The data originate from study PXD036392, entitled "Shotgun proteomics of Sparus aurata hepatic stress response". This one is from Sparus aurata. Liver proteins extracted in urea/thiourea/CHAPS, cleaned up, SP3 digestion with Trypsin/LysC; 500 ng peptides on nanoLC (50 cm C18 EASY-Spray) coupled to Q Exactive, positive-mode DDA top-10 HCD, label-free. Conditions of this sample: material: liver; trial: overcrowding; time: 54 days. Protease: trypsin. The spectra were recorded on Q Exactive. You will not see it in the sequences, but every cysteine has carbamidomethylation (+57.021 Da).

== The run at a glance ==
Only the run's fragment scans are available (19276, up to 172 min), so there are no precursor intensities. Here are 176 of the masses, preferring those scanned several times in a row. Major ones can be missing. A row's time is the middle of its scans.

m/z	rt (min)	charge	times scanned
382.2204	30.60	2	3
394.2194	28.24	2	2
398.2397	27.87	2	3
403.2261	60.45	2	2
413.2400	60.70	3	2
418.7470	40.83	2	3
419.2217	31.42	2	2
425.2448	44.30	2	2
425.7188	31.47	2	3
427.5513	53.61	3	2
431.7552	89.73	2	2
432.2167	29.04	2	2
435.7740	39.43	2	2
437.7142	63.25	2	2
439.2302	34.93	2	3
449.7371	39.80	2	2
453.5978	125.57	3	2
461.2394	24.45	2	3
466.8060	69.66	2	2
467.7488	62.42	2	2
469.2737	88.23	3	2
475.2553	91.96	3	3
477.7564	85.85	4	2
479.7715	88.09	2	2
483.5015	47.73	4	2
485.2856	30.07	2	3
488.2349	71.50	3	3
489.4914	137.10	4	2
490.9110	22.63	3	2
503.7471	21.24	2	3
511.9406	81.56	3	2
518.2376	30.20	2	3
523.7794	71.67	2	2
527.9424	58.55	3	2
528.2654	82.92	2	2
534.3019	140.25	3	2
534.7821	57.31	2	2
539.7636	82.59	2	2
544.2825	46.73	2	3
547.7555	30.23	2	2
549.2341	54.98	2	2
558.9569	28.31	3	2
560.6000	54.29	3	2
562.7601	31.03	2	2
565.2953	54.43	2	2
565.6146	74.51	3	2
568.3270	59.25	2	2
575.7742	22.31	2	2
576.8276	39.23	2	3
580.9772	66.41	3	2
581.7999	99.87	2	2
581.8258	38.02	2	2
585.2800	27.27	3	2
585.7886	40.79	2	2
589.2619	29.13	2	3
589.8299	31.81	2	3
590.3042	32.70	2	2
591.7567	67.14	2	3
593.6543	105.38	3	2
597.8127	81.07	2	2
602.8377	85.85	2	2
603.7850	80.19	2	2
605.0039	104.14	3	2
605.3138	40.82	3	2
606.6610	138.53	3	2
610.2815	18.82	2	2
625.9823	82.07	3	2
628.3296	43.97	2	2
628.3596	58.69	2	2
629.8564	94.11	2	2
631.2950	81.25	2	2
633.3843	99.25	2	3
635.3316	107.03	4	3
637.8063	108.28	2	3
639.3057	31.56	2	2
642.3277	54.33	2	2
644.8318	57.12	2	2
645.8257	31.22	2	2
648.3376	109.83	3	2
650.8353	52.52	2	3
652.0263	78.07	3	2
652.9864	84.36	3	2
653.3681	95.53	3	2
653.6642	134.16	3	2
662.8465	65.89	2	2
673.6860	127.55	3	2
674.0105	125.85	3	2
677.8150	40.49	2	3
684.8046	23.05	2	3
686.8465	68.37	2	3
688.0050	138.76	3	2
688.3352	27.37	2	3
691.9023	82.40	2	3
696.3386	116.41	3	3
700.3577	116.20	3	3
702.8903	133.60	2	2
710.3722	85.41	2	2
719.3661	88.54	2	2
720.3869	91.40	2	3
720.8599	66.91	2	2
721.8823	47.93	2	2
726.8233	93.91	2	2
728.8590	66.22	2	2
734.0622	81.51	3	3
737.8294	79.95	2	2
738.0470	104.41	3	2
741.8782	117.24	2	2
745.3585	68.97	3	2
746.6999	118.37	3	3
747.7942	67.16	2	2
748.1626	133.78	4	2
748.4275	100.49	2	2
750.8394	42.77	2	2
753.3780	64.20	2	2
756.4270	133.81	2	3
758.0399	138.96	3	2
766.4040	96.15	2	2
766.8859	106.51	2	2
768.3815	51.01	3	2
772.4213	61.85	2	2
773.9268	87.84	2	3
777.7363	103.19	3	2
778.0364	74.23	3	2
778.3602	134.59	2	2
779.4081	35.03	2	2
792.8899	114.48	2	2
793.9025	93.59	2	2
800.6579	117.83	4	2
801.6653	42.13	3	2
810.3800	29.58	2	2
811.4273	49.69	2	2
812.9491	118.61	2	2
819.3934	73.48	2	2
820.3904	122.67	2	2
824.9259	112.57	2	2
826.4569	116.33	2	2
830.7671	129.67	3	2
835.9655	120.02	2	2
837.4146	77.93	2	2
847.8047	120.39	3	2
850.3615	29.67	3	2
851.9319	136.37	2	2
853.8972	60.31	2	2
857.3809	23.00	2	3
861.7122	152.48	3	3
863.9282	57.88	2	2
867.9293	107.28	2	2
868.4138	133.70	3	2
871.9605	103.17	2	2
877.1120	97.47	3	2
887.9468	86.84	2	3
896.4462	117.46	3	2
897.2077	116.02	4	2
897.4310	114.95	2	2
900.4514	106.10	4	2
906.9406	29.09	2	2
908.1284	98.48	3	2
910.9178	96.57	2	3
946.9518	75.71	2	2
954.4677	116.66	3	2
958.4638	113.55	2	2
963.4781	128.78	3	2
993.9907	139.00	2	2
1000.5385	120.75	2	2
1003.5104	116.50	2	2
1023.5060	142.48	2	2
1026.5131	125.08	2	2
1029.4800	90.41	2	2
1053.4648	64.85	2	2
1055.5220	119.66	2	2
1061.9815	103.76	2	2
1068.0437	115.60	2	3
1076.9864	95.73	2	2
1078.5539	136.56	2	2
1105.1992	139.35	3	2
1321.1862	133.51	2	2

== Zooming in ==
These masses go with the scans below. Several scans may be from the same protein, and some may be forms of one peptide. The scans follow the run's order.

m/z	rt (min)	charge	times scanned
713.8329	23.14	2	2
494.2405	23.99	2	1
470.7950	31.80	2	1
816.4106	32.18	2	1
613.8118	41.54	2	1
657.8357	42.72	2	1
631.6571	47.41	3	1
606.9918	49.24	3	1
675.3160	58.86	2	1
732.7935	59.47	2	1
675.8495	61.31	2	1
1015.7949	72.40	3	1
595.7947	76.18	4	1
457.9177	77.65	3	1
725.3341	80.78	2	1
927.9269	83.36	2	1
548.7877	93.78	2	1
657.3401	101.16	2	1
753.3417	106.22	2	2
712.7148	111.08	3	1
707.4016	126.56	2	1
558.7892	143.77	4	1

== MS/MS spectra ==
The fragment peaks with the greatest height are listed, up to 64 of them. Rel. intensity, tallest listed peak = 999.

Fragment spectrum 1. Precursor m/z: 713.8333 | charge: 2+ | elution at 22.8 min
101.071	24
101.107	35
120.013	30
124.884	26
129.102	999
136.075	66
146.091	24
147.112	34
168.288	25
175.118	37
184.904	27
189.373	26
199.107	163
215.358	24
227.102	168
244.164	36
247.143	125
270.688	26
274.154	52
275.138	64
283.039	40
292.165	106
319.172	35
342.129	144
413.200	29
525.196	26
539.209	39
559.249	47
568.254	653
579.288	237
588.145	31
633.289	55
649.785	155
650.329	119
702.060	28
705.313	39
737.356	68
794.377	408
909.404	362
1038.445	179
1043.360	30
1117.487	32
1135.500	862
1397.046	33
Fragment matches: 1135.500 y11+; 568.254 y11++; 794.377 y8+; 909.404 y9+; 579.288 y5+; 1038.445 y10+; 227.102 int(PE); 199.107 int(PE-CO); 649.785 y12++; 342.129 int(PED); 650.329 y6+; 292.165 b2+; 737.356 y7+; 136.075 immonium Y; 275.138 b2-NH3+; 633.289 b5+; 274.154 b2-H2O+; 559.249 y11-H2O++; 705.313 prec-NH3++; 175.118 y1+; 319.172 y3+; 101.107 a1+; 1117.487 y11-H2O+
Ranked matches:
1) KYPEDGSAPYGSR (0.99)
Protein: Fructose-1,6-bisphosphatase 1 (fbp1b, A0A671VE97)

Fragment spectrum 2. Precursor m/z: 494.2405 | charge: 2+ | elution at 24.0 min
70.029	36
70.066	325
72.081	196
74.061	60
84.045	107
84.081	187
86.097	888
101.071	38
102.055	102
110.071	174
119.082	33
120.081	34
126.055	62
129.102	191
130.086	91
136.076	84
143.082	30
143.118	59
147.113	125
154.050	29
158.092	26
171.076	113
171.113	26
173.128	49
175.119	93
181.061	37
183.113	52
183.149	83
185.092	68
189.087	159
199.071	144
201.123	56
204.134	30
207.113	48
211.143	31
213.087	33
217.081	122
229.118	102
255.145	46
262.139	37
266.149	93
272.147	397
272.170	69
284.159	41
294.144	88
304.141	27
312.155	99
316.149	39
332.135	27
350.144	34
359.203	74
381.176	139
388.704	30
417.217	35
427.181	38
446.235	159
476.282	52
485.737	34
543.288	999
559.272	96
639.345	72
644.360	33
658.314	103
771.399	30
Fragment matches: 543.288 y5+; 86.097 immonium L/I; 272.147 y5++; 70.066 immonium P; 446.235 y4+; 189.087 a2+; 199.071 b2-H2O+; 217.081 b2+; 84.045 immonium E-H2O; 658.314 y6+; 102.055 a1+; 229.118 int(LD); 312.155 b3-H2O+; 175.119 y1+; 359.203 y3+; 272.170 y2+; 185.092 int(PS); 201.123 int(SL); 183.113 int(SL-H2O); 173.128 int(SL-CO); 255.145 y2-NH3+; 316.149 int(SLD); 427.181 b4-H2O+; 213.087 int(DP); 771.399 y7+; 158.092 y1-NH3+
Ranked matches:
1) ESLDPSSPR (0.70)
2) DTLDPSSPR (0.30)
Another sequence also explains some of the peaks.
Protein: Cytochrome P450 2J6-like (LOC115591998, A0A671VYF1), if the peptide is right

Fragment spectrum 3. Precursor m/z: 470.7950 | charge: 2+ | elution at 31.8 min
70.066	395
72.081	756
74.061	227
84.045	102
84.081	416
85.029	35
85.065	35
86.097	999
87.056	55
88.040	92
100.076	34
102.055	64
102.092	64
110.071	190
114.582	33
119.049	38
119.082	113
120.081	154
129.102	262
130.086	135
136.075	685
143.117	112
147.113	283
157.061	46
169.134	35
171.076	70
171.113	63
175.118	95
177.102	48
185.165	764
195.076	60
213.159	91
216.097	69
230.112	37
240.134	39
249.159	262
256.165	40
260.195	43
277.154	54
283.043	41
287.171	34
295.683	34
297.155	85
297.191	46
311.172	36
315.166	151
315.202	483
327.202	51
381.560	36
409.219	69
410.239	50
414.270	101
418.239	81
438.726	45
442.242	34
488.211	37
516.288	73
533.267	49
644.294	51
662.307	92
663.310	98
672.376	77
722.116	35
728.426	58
Fragment matches: 86.097 immonium L/I; 185.165 a2+; 72.081 immonium V; 315.202 y3+; 84.081 immonium K-NH3; 70.066 immonium P; 147.113 y1+; 129.102 y1-H2O+; 74.061 immonium T; 315.166 int(NTV); 130.086 y1-NH3+; 414.270 y4+; 213.159 b2+; 297.155 int(NTV-H2O); 216.097 int(NT); 728.426 y7+; 87.056 immonium N; 327.202 b3+; 410.239 b4-H2O+; 297.191 y3-H2O+
Ranked matches:
1) VINTVVPAK (0.95)
Protein: S-adenosylmethionine synthase (MAT1A, A0A671YP32)

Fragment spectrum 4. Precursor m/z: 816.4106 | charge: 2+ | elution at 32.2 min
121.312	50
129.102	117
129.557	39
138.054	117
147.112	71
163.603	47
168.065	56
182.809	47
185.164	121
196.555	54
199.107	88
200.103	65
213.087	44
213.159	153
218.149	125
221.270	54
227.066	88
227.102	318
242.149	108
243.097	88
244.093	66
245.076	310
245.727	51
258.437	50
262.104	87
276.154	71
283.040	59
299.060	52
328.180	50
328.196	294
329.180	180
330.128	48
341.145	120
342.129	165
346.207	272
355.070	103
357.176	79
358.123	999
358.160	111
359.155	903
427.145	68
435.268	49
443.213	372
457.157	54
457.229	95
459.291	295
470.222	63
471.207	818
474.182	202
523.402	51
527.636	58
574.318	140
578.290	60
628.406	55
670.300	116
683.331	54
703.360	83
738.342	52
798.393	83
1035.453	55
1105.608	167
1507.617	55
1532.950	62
Fragment matches: -
Ranked matches: no confident match

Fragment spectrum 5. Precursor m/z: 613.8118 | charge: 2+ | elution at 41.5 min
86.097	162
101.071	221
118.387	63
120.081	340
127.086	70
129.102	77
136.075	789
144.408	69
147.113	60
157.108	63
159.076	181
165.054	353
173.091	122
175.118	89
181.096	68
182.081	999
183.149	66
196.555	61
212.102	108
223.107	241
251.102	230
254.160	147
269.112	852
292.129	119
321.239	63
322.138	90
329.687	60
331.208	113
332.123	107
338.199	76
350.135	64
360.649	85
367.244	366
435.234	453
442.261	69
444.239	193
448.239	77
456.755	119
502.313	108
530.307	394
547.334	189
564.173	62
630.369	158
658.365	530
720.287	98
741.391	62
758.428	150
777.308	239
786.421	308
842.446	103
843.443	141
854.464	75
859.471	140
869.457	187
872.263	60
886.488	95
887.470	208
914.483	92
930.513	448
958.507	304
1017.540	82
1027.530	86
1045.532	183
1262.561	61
Fragment matches: 182.081 y1+; 269.112 y2+; 136.075 immonium Y; 658.365 b5+; 435.234 b7-H2O++; 930.513 a8+; 530.307 b4+; 367.244 b3+; 786.421 b6+; 958.507 b8+; 251.102 y2-H2O+; 101.071 immonium Q; 887.470 b7+; 444.239 b7++; 869.457 b7-H2O+; 1045.532 b9+; 159.076 int(AS); 86.097 immonium L/I; 630.369 a5+; 758.428 a6+; 254.160 b2+; 859.471 a7+; 173.091 int(TA); 292.129 int(YQ); 502.313 a4+; 322.138 y3-H2O+; 1027.530 b9-H2O+; 1017.540 a9+; 329.687 b5++
Ranked matches:
1) RPIYQQTASY (0.99)
Protein: S-adenosylmethionine synthase (MAT1A, A0A671YP32)

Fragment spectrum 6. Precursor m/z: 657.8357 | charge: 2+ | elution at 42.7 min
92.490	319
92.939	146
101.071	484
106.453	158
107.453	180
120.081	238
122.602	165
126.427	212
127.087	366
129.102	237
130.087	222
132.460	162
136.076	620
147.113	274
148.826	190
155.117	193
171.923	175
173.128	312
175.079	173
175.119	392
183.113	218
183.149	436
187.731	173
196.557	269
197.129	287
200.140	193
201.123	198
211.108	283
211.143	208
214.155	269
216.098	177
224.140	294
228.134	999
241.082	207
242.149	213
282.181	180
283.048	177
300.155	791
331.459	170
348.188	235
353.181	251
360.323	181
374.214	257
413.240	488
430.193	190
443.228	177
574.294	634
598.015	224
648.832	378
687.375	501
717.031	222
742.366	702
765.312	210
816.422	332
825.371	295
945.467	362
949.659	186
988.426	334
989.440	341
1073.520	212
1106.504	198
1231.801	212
Fragment matches: 574.294 y5+; 687.375 y6+; 101.071 a1+; 175.119 y1+; 648.832 prec-H2O++; 945.467 y8+; 816.422 y7+; 224.140 b2-H2O+; 214.155 a2+; 374.214 y3+; 353.181 b3-NH3+; 242.149 b2+; 1073.520 y9+
Ranked matches:
1) QLQEEIAEAQR (0.99)
Protein: Protein BCCIP homolog (BCCIP, A0A671Y4L9)

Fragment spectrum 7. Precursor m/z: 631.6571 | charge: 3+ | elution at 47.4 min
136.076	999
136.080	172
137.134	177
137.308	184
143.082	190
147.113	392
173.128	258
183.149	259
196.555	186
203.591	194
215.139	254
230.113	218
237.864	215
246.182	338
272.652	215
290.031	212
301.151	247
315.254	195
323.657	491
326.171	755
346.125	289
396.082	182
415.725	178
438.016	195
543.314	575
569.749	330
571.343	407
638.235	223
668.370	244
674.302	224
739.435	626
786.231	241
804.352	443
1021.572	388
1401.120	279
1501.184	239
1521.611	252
Fragment matches: 136.076 immonium Y; 326.171 int(PID); 571.343 y5+; 147.113 y1+; 246.182 y2+; 569.749 b11++; 674.302 b7+; 143.082 b2+
Ranked matches:
1) AAHEAGHYTAEIAPIDVK (0.75)
Protein: Acetyl-CoA acyltransferase 2 (ACAA2, A0A671TJ96), if the peptide is right

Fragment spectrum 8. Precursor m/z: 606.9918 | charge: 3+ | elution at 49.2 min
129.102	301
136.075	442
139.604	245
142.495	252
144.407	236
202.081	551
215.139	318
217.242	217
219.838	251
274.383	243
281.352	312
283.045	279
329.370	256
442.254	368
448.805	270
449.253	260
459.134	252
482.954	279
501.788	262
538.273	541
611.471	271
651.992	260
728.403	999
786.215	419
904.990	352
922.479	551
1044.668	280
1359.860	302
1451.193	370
Fragment matches: 728.403 y8+; 202.081 b2+; 922.479 y10+
Ranked matches:
1) SNVNGGAIAIGHPLGASGAR (0.60)
Protein: Acetyl-CoA acyltransferase 2 (ACAA2, A0A671TJ96), if the peptide is right

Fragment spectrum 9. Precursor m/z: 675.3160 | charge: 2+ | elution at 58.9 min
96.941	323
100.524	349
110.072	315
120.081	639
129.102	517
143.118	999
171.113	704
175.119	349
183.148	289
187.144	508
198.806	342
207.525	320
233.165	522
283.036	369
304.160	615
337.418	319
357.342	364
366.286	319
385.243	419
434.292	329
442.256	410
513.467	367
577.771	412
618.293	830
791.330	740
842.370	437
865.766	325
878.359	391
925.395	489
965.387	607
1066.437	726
Fragment matches: 143.118 a2+; 791.330 y6+; 1066.437 y9+; 171.113 b2+; 304.160 y2+; 965.387 y8+; 385.243 b4+; 878.359 y7+; 175.119 y1+
Ranked matches:
1) AVLTSSWEGDER (0.90)
Protein: HHIP like 1 (HHIPL1, A0A671XGL2)

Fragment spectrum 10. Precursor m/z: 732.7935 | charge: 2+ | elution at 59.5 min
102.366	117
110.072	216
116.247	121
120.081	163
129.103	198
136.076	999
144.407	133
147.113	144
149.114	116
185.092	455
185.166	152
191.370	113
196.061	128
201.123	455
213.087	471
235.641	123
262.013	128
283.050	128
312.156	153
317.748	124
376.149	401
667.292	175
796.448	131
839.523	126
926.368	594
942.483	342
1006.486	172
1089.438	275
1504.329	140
Fragment matches: 136.076 immonium Y; 926.368 y8+; 213.087 b2+; 185.092 a2+; 376.149 b3+; 1089.438 y9+; 129.103 y1-H2O+; 667.292 y5+; 120.081 immonium F; 147.113 y1+
Ranked matches:
1) DPYYGSDEDFEK (0.90)
Protein: Low molecular weight phosphotyrosine protein phosphatase (ACP1, A0A671XJT3)

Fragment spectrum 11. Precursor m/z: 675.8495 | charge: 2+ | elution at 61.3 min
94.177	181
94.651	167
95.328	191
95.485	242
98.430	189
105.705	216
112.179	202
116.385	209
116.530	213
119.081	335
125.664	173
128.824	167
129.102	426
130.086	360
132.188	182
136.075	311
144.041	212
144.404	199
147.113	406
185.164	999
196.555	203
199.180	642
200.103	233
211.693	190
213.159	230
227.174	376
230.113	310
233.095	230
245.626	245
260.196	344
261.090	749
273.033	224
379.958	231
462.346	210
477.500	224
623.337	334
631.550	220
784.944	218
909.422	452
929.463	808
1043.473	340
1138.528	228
Fragment matches: 185.164 a2+; 909.422 y8+; 129.102 y1-H2O+; 147.113 y1+; 130.086 y1-NH3+; 260.196 y2+; 623.337 y5+; 213.159 b2+; 1138.528 y10+
Ranked matches:
1) VITQNGDTFDIK (0.90)
Protein: Cellular retinoic acid-binding protein 1 (RBP2, A0A671Z443)

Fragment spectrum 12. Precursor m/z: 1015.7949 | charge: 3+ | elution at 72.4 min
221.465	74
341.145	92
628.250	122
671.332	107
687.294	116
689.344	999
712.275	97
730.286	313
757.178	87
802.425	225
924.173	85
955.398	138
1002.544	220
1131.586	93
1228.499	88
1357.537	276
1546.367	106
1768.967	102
Fragment matches: 689.344 y7+; 730.286 b7+; 1357.537 b13+; 802.425 y8+; 1002.544 y10+; 955.398 b9+; 671.332 y7-H2O+; 712.275 b7-H2O+; 1131.586 y11+; 341.145 int(PQD); 1228.499 b12+
Ranked matches:
1) TPDESAEPQDSAEPASSSQESLLPATDASK (0.90)
Protein: La ribonucleoprotein 1B (larp1b, A0A671XEP1)

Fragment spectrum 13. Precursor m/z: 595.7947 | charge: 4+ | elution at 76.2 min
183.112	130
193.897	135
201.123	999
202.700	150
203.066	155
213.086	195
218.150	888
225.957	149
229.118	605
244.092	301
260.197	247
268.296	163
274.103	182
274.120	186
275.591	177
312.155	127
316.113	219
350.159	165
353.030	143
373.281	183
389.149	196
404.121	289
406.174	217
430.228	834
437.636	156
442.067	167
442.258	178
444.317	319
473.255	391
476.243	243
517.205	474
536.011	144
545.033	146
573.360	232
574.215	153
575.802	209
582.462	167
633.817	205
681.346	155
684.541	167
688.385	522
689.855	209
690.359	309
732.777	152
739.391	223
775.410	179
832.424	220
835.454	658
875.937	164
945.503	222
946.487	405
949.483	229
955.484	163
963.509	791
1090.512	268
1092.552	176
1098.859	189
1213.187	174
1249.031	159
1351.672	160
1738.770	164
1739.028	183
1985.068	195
Fragment matches: 201.123 y2-NH3+; 218.150 y2+; 430.228 y4+; 517.205 b4+; 690.359 y12++ isotope; 404.121 int(CDQ); 739.391 y13++; 832.424 y15++; 689.855 y12++; 575.802 y10++; 389.149 b3+; 274.120 b2+; 274.103 int(SDA); 875.937 y16++; 681.346 y12-NH3++
Ranked matches:
1) ICDQISDAVLDAHLRQDPDAK (0.99)
Protein: S-adenosylmethionine synthase (MAT1A, A0A671YP32)

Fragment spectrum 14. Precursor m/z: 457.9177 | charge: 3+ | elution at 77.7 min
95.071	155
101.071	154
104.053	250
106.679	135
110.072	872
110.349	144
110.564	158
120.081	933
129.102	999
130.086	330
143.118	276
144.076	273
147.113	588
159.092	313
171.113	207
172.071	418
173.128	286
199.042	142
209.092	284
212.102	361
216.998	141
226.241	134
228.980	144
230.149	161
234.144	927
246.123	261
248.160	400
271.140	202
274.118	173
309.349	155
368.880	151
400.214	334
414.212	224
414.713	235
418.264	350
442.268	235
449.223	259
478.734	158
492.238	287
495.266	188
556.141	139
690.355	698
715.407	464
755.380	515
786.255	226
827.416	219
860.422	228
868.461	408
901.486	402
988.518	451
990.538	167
Fragment matches: 129.102 y1-H2O+; 234.144 y2+; 147.113 y1+; 715.407 y6+; 988.518 y8+; 172.071 b2+; 901.486 y7+; 130.086 y1-NH3+; 159.092 immonium W; 144.076 a2+; 271.140 b3+
Ranked matches:
1) NGVISWLRPDSK (0.99)
Protein: S-adenosylmethionine synthase (MAT1A, A0A671YP32)

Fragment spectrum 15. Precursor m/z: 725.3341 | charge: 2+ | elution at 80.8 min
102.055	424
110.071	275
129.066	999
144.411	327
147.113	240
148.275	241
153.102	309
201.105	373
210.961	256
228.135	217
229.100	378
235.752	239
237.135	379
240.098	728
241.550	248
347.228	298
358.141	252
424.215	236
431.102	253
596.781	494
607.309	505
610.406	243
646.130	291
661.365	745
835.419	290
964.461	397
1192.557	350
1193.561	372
Fragment matches: 240.098 b2-H2O+; 607.309 y5+; 596.781 y10++; 102.055 a1+; 964.461 y8+; 1193.561 y10+ isotope; 1192.557 y10+; 347.228 y3+; 835.419 y7+; 358.141 int(PME); 147.113 y1+
Ranked matches:
1) EQPMEVEMESLK (0.99)
Protein: Perilipin (PLIN2, A0A671YVB0)

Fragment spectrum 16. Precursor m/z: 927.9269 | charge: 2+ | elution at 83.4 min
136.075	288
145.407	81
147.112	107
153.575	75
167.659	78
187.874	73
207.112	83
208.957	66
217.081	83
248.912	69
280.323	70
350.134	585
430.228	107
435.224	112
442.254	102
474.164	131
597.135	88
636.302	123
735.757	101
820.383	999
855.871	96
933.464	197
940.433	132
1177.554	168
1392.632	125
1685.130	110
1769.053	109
Fragment matches: 820.383 y7+; 350.134 b3+; 136.075 immonium Y; 933.464 y8+; 474.164 int(PSCE); 1392.632 y12+; 636.302 y5+; 147.112 y1+; 217.081 int(TD); 207.112 a2+
Ranked matches:
1) YADLTDDQLPSCESLK (0.90)
Protein: a variant or close relative of Phosphoglycerate mutase (LOC115596456, A0A671YQM0)

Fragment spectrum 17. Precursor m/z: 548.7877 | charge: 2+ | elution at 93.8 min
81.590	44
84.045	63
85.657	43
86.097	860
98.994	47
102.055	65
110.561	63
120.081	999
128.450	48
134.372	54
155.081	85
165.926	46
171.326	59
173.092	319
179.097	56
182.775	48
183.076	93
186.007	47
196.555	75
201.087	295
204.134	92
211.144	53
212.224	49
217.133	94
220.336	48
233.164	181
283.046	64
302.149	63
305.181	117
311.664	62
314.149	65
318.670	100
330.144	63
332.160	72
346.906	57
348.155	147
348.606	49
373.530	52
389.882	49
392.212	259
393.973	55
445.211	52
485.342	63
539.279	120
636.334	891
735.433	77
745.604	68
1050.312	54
Fragment matches: 120.081 immonium F; 636.334 y6+; 86.097 immonium L/I; 173.092 a2+; 201.087 b2+; 392.212 y4+; 348.155 b3+; 539.279 y5+; 305.181 y3+; 318.670 y6++; 183.076 b2-H2O+; 204.134 y2+; 332.160 int(PFS); 102.055 a1+; 314.149 int(PFS-H2O); 330.144 b3-H2O+; 84.045 immonium E-H2O; 211.144 int(LP)
Ranked matches:
1) EAFLPFSTGK (0.99)
Protein: Cytochrome P450 2J6-like (LOC115591998, A0A671VYF1)

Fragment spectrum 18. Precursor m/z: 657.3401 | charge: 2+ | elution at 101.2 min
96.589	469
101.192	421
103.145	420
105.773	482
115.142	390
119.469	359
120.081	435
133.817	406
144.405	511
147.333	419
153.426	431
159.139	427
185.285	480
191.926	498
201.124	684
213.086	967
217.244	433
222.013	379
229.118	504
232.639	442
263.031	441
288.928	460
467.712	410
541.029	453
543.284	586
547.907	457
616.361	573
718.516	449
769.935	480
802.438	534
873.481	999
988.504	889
Fragment matches: 873.481 y7+; 988.504 y8+; 201.124 a2+; 543.284 y9++; 616.361 y5+; 802.438 y6+; 229.118 b2+
Ranked matches:
1) LDPDAWIQVEK (0.99)
Protein: La ribonucleoprotein 1B (larp1b, A0A671XEP1)

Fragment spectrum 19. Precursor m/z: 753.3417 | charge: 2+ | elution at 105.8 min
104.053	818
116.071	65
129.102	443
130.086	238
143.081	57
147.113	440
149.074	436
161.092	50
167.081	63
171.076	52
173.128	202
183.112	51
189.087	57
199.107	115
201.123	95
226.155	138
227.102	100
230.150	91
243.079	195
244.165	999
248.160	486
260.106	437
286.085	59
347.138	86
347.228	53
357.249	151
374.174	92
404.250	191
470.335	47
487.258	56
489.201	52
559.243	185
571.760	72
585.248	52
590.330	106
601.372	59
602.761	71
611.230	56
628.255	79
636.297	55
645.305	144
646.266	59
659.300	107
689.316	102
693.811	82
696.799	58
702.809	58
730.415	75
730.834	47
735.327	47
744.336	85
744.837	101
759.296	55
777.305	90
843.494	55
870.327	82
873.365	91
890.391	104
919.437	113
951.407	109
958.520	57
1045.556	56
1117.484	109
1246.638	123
Fragment matches: -
Ranked matches: not identified
A peptide near this m/z would explain some peaks: MQSNSDLEMLIPK, 2+, precursor 753.37. Ions: 147.113 y1+; 244.165 y2+; 260.106 b2+; 347.138 b3+; 357.249 y3+; 470.335 y4+; 601.372 y5+; 730.415 y6+; 1045.556 y9+; 1246.638 y11+

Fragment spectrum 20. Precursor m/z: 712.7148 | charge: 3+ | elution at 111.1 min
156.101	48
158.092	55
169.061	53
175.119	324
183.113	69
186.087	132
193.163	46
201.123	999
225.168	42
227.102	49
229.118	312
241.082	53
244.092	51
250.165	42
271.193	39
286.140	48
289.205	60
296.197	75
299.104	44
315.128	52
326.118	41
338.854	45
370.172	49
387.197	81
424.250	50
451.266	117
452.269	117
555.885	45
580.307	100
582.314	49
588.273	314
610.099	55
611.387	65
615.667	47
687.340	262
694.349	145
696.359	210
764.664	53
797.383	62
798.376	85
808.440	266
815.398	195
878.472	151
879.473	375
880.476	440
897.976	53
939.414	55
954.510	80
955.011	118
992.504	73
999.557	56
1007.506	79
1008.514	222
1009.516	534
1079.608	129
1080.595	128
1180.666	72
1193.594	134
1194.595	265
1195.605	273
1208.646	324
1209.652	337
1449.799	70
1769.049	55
Fragment matches: 201.123 a2+; 1209.652 b10+ isotope; 175.119 y1+; 1208.646 b10+; 588.273 y5+; 229.118 b2+; 687.340 y6+; 815.398 y7+; 1079.608 b9+; 955.011 y16++ isotope; 798.376 y7-NH3+; 387.197 y3+; 954.510 y16++; 1449.799 b12+; 611.387 b5+; 797.383 y7-H2O+; 158.092 y1-NH3+; 897.976 y15++; 370.172 y3-NH3+
Ranked matches:
1) DILLRPELEEIQVSNPDR (0.99)
Protein: NADH-cytochrome b5 reductase (CYB5R3, A0A671XFI9)

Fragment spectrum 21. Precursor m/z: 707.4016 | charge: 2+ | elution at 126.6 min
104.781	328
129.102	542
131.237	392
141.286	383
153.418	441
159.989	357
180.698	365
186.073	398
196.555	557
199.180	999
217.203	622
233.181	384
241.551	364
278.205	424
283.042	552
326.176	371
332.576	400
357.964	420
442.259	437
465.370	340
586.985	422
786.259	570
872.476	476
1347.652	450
Fragment matches: -
Ranked matches: no peptide assigned

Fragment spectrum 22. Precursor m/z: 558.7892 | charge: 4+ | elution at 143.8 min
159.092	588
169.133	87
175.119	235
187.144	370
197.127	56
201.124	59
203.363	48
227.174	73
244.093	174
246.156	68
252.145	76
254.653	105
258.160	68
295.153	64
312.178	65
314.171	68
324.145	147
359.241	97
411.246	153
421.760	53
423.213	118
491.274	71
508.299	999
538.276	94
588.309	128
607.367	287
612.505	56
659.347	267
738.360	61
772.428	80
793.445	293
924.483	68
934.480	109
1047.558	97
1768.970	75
Fragment matches: 508.299 y4+; 159.092 immonium W; 187.144 a2+; 793.445 y6+; 607.367 y5+; 175.119 y1+; 244.093 int(DQ); 411.246 y3+; 324.145 int(WH); 423.213 int(WHV); 934.480 b8-H2O+; 254.653 y4++; 1047.558 b9-H2O+; 538.276 b4+; 491.274 y4-NH3+; 924.483 y7+; 312.178 y2+; 295.153 y2-NH3+; 201.124 int(SI); 197.127 b2-H2O+
Ranked matches:
1) TLWHVLDSIDQMWVPVHR (0.90)
Protein: Phosphoglycerate mutase (LOC115596456, A0A671YQM0)

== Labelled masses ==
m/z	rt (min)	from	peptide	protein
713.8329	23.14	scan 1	KYPEDGSAPYGSR	fbp1b
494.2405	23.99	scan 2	ESLDPSSPR (uncertain)	Cytochrome P450 2J6-like (A0A671VYF1), if the peptide is right
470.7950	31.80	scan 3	VINTVVPAK	MAT1A
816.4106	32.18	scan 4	no label	-
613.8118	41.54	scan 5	RPIYQQTASY	MAT1A
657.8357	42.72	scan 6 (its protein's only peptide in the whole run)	QLQEEIAEAQR	BCCIP (rests on one peptide)
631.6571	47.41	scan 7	AAHEAGHYTAEIAPIDVK (uncertain)	ACAA2, if the peptide is right
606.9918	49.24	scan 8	SNVNGGAIAIGHPLGASGAR (uncertain)	ACAA2, if the peptide is right
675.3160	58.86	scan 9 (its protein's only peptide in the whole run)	AVLTSSWEGDER	HHIPL1 (rests on one peptide)
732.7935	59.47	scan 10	DPYYGSDEDFEK	ACP1
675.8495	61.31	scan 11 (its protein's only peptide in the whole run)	VITQNGDTFDIK	RBP2 (rests on one peptide)
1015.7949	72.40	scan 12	TPDESAEPQDSAEPASSSQESLLPATDASK	larp1b
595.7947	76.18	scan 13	ICDQISDAVLDAHLRQDPDAK	MAT1A
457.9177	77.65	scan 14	NGVISWLRPDSK	MAT1A
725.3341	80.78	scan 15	EQPMEVEMESLK	PLIN2
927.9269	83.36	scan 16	YADLTDDQLPSCESLK	a variant or close relative of Phosphoglycerate mutase (A0A671YQM0)
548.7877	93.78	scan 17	EAFLPFSTGK	Cytochrome P450 2J6-like (A0A671VYF1)
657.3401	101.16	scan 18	LDPDAWIQVEK	larp1b
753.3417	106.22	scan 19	no label	-
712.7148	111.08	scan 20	DILLRPELEEIQVSNPDR	CYB5R3
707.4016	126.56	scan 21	no label	-
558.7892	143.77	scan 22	TLWHVLDSIDQMWVPVHR	Phosphoglycerate mutase (A0A671YQM0)

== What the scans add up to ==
- Scans 3, 5, 13 and 14: 4 peptides of S-adenosylmethionine synthase (MAT1A, A0A671YP32). These scans cover residues 33-53, 170-181, 226-234 and 368-377 of its 395 residues.
- Scans 12 and 18: 2 peptides of La ribonucleoprotein 1B (larp1b, A0A671XEP1). These scans cover residues 507-536 and 541-551 of its 1107 residues.
- Scans 16 and 22: 2 peptides of Phosphoglycerate mutase (LOC115596456, A0A671YQM0) or of its close relatives.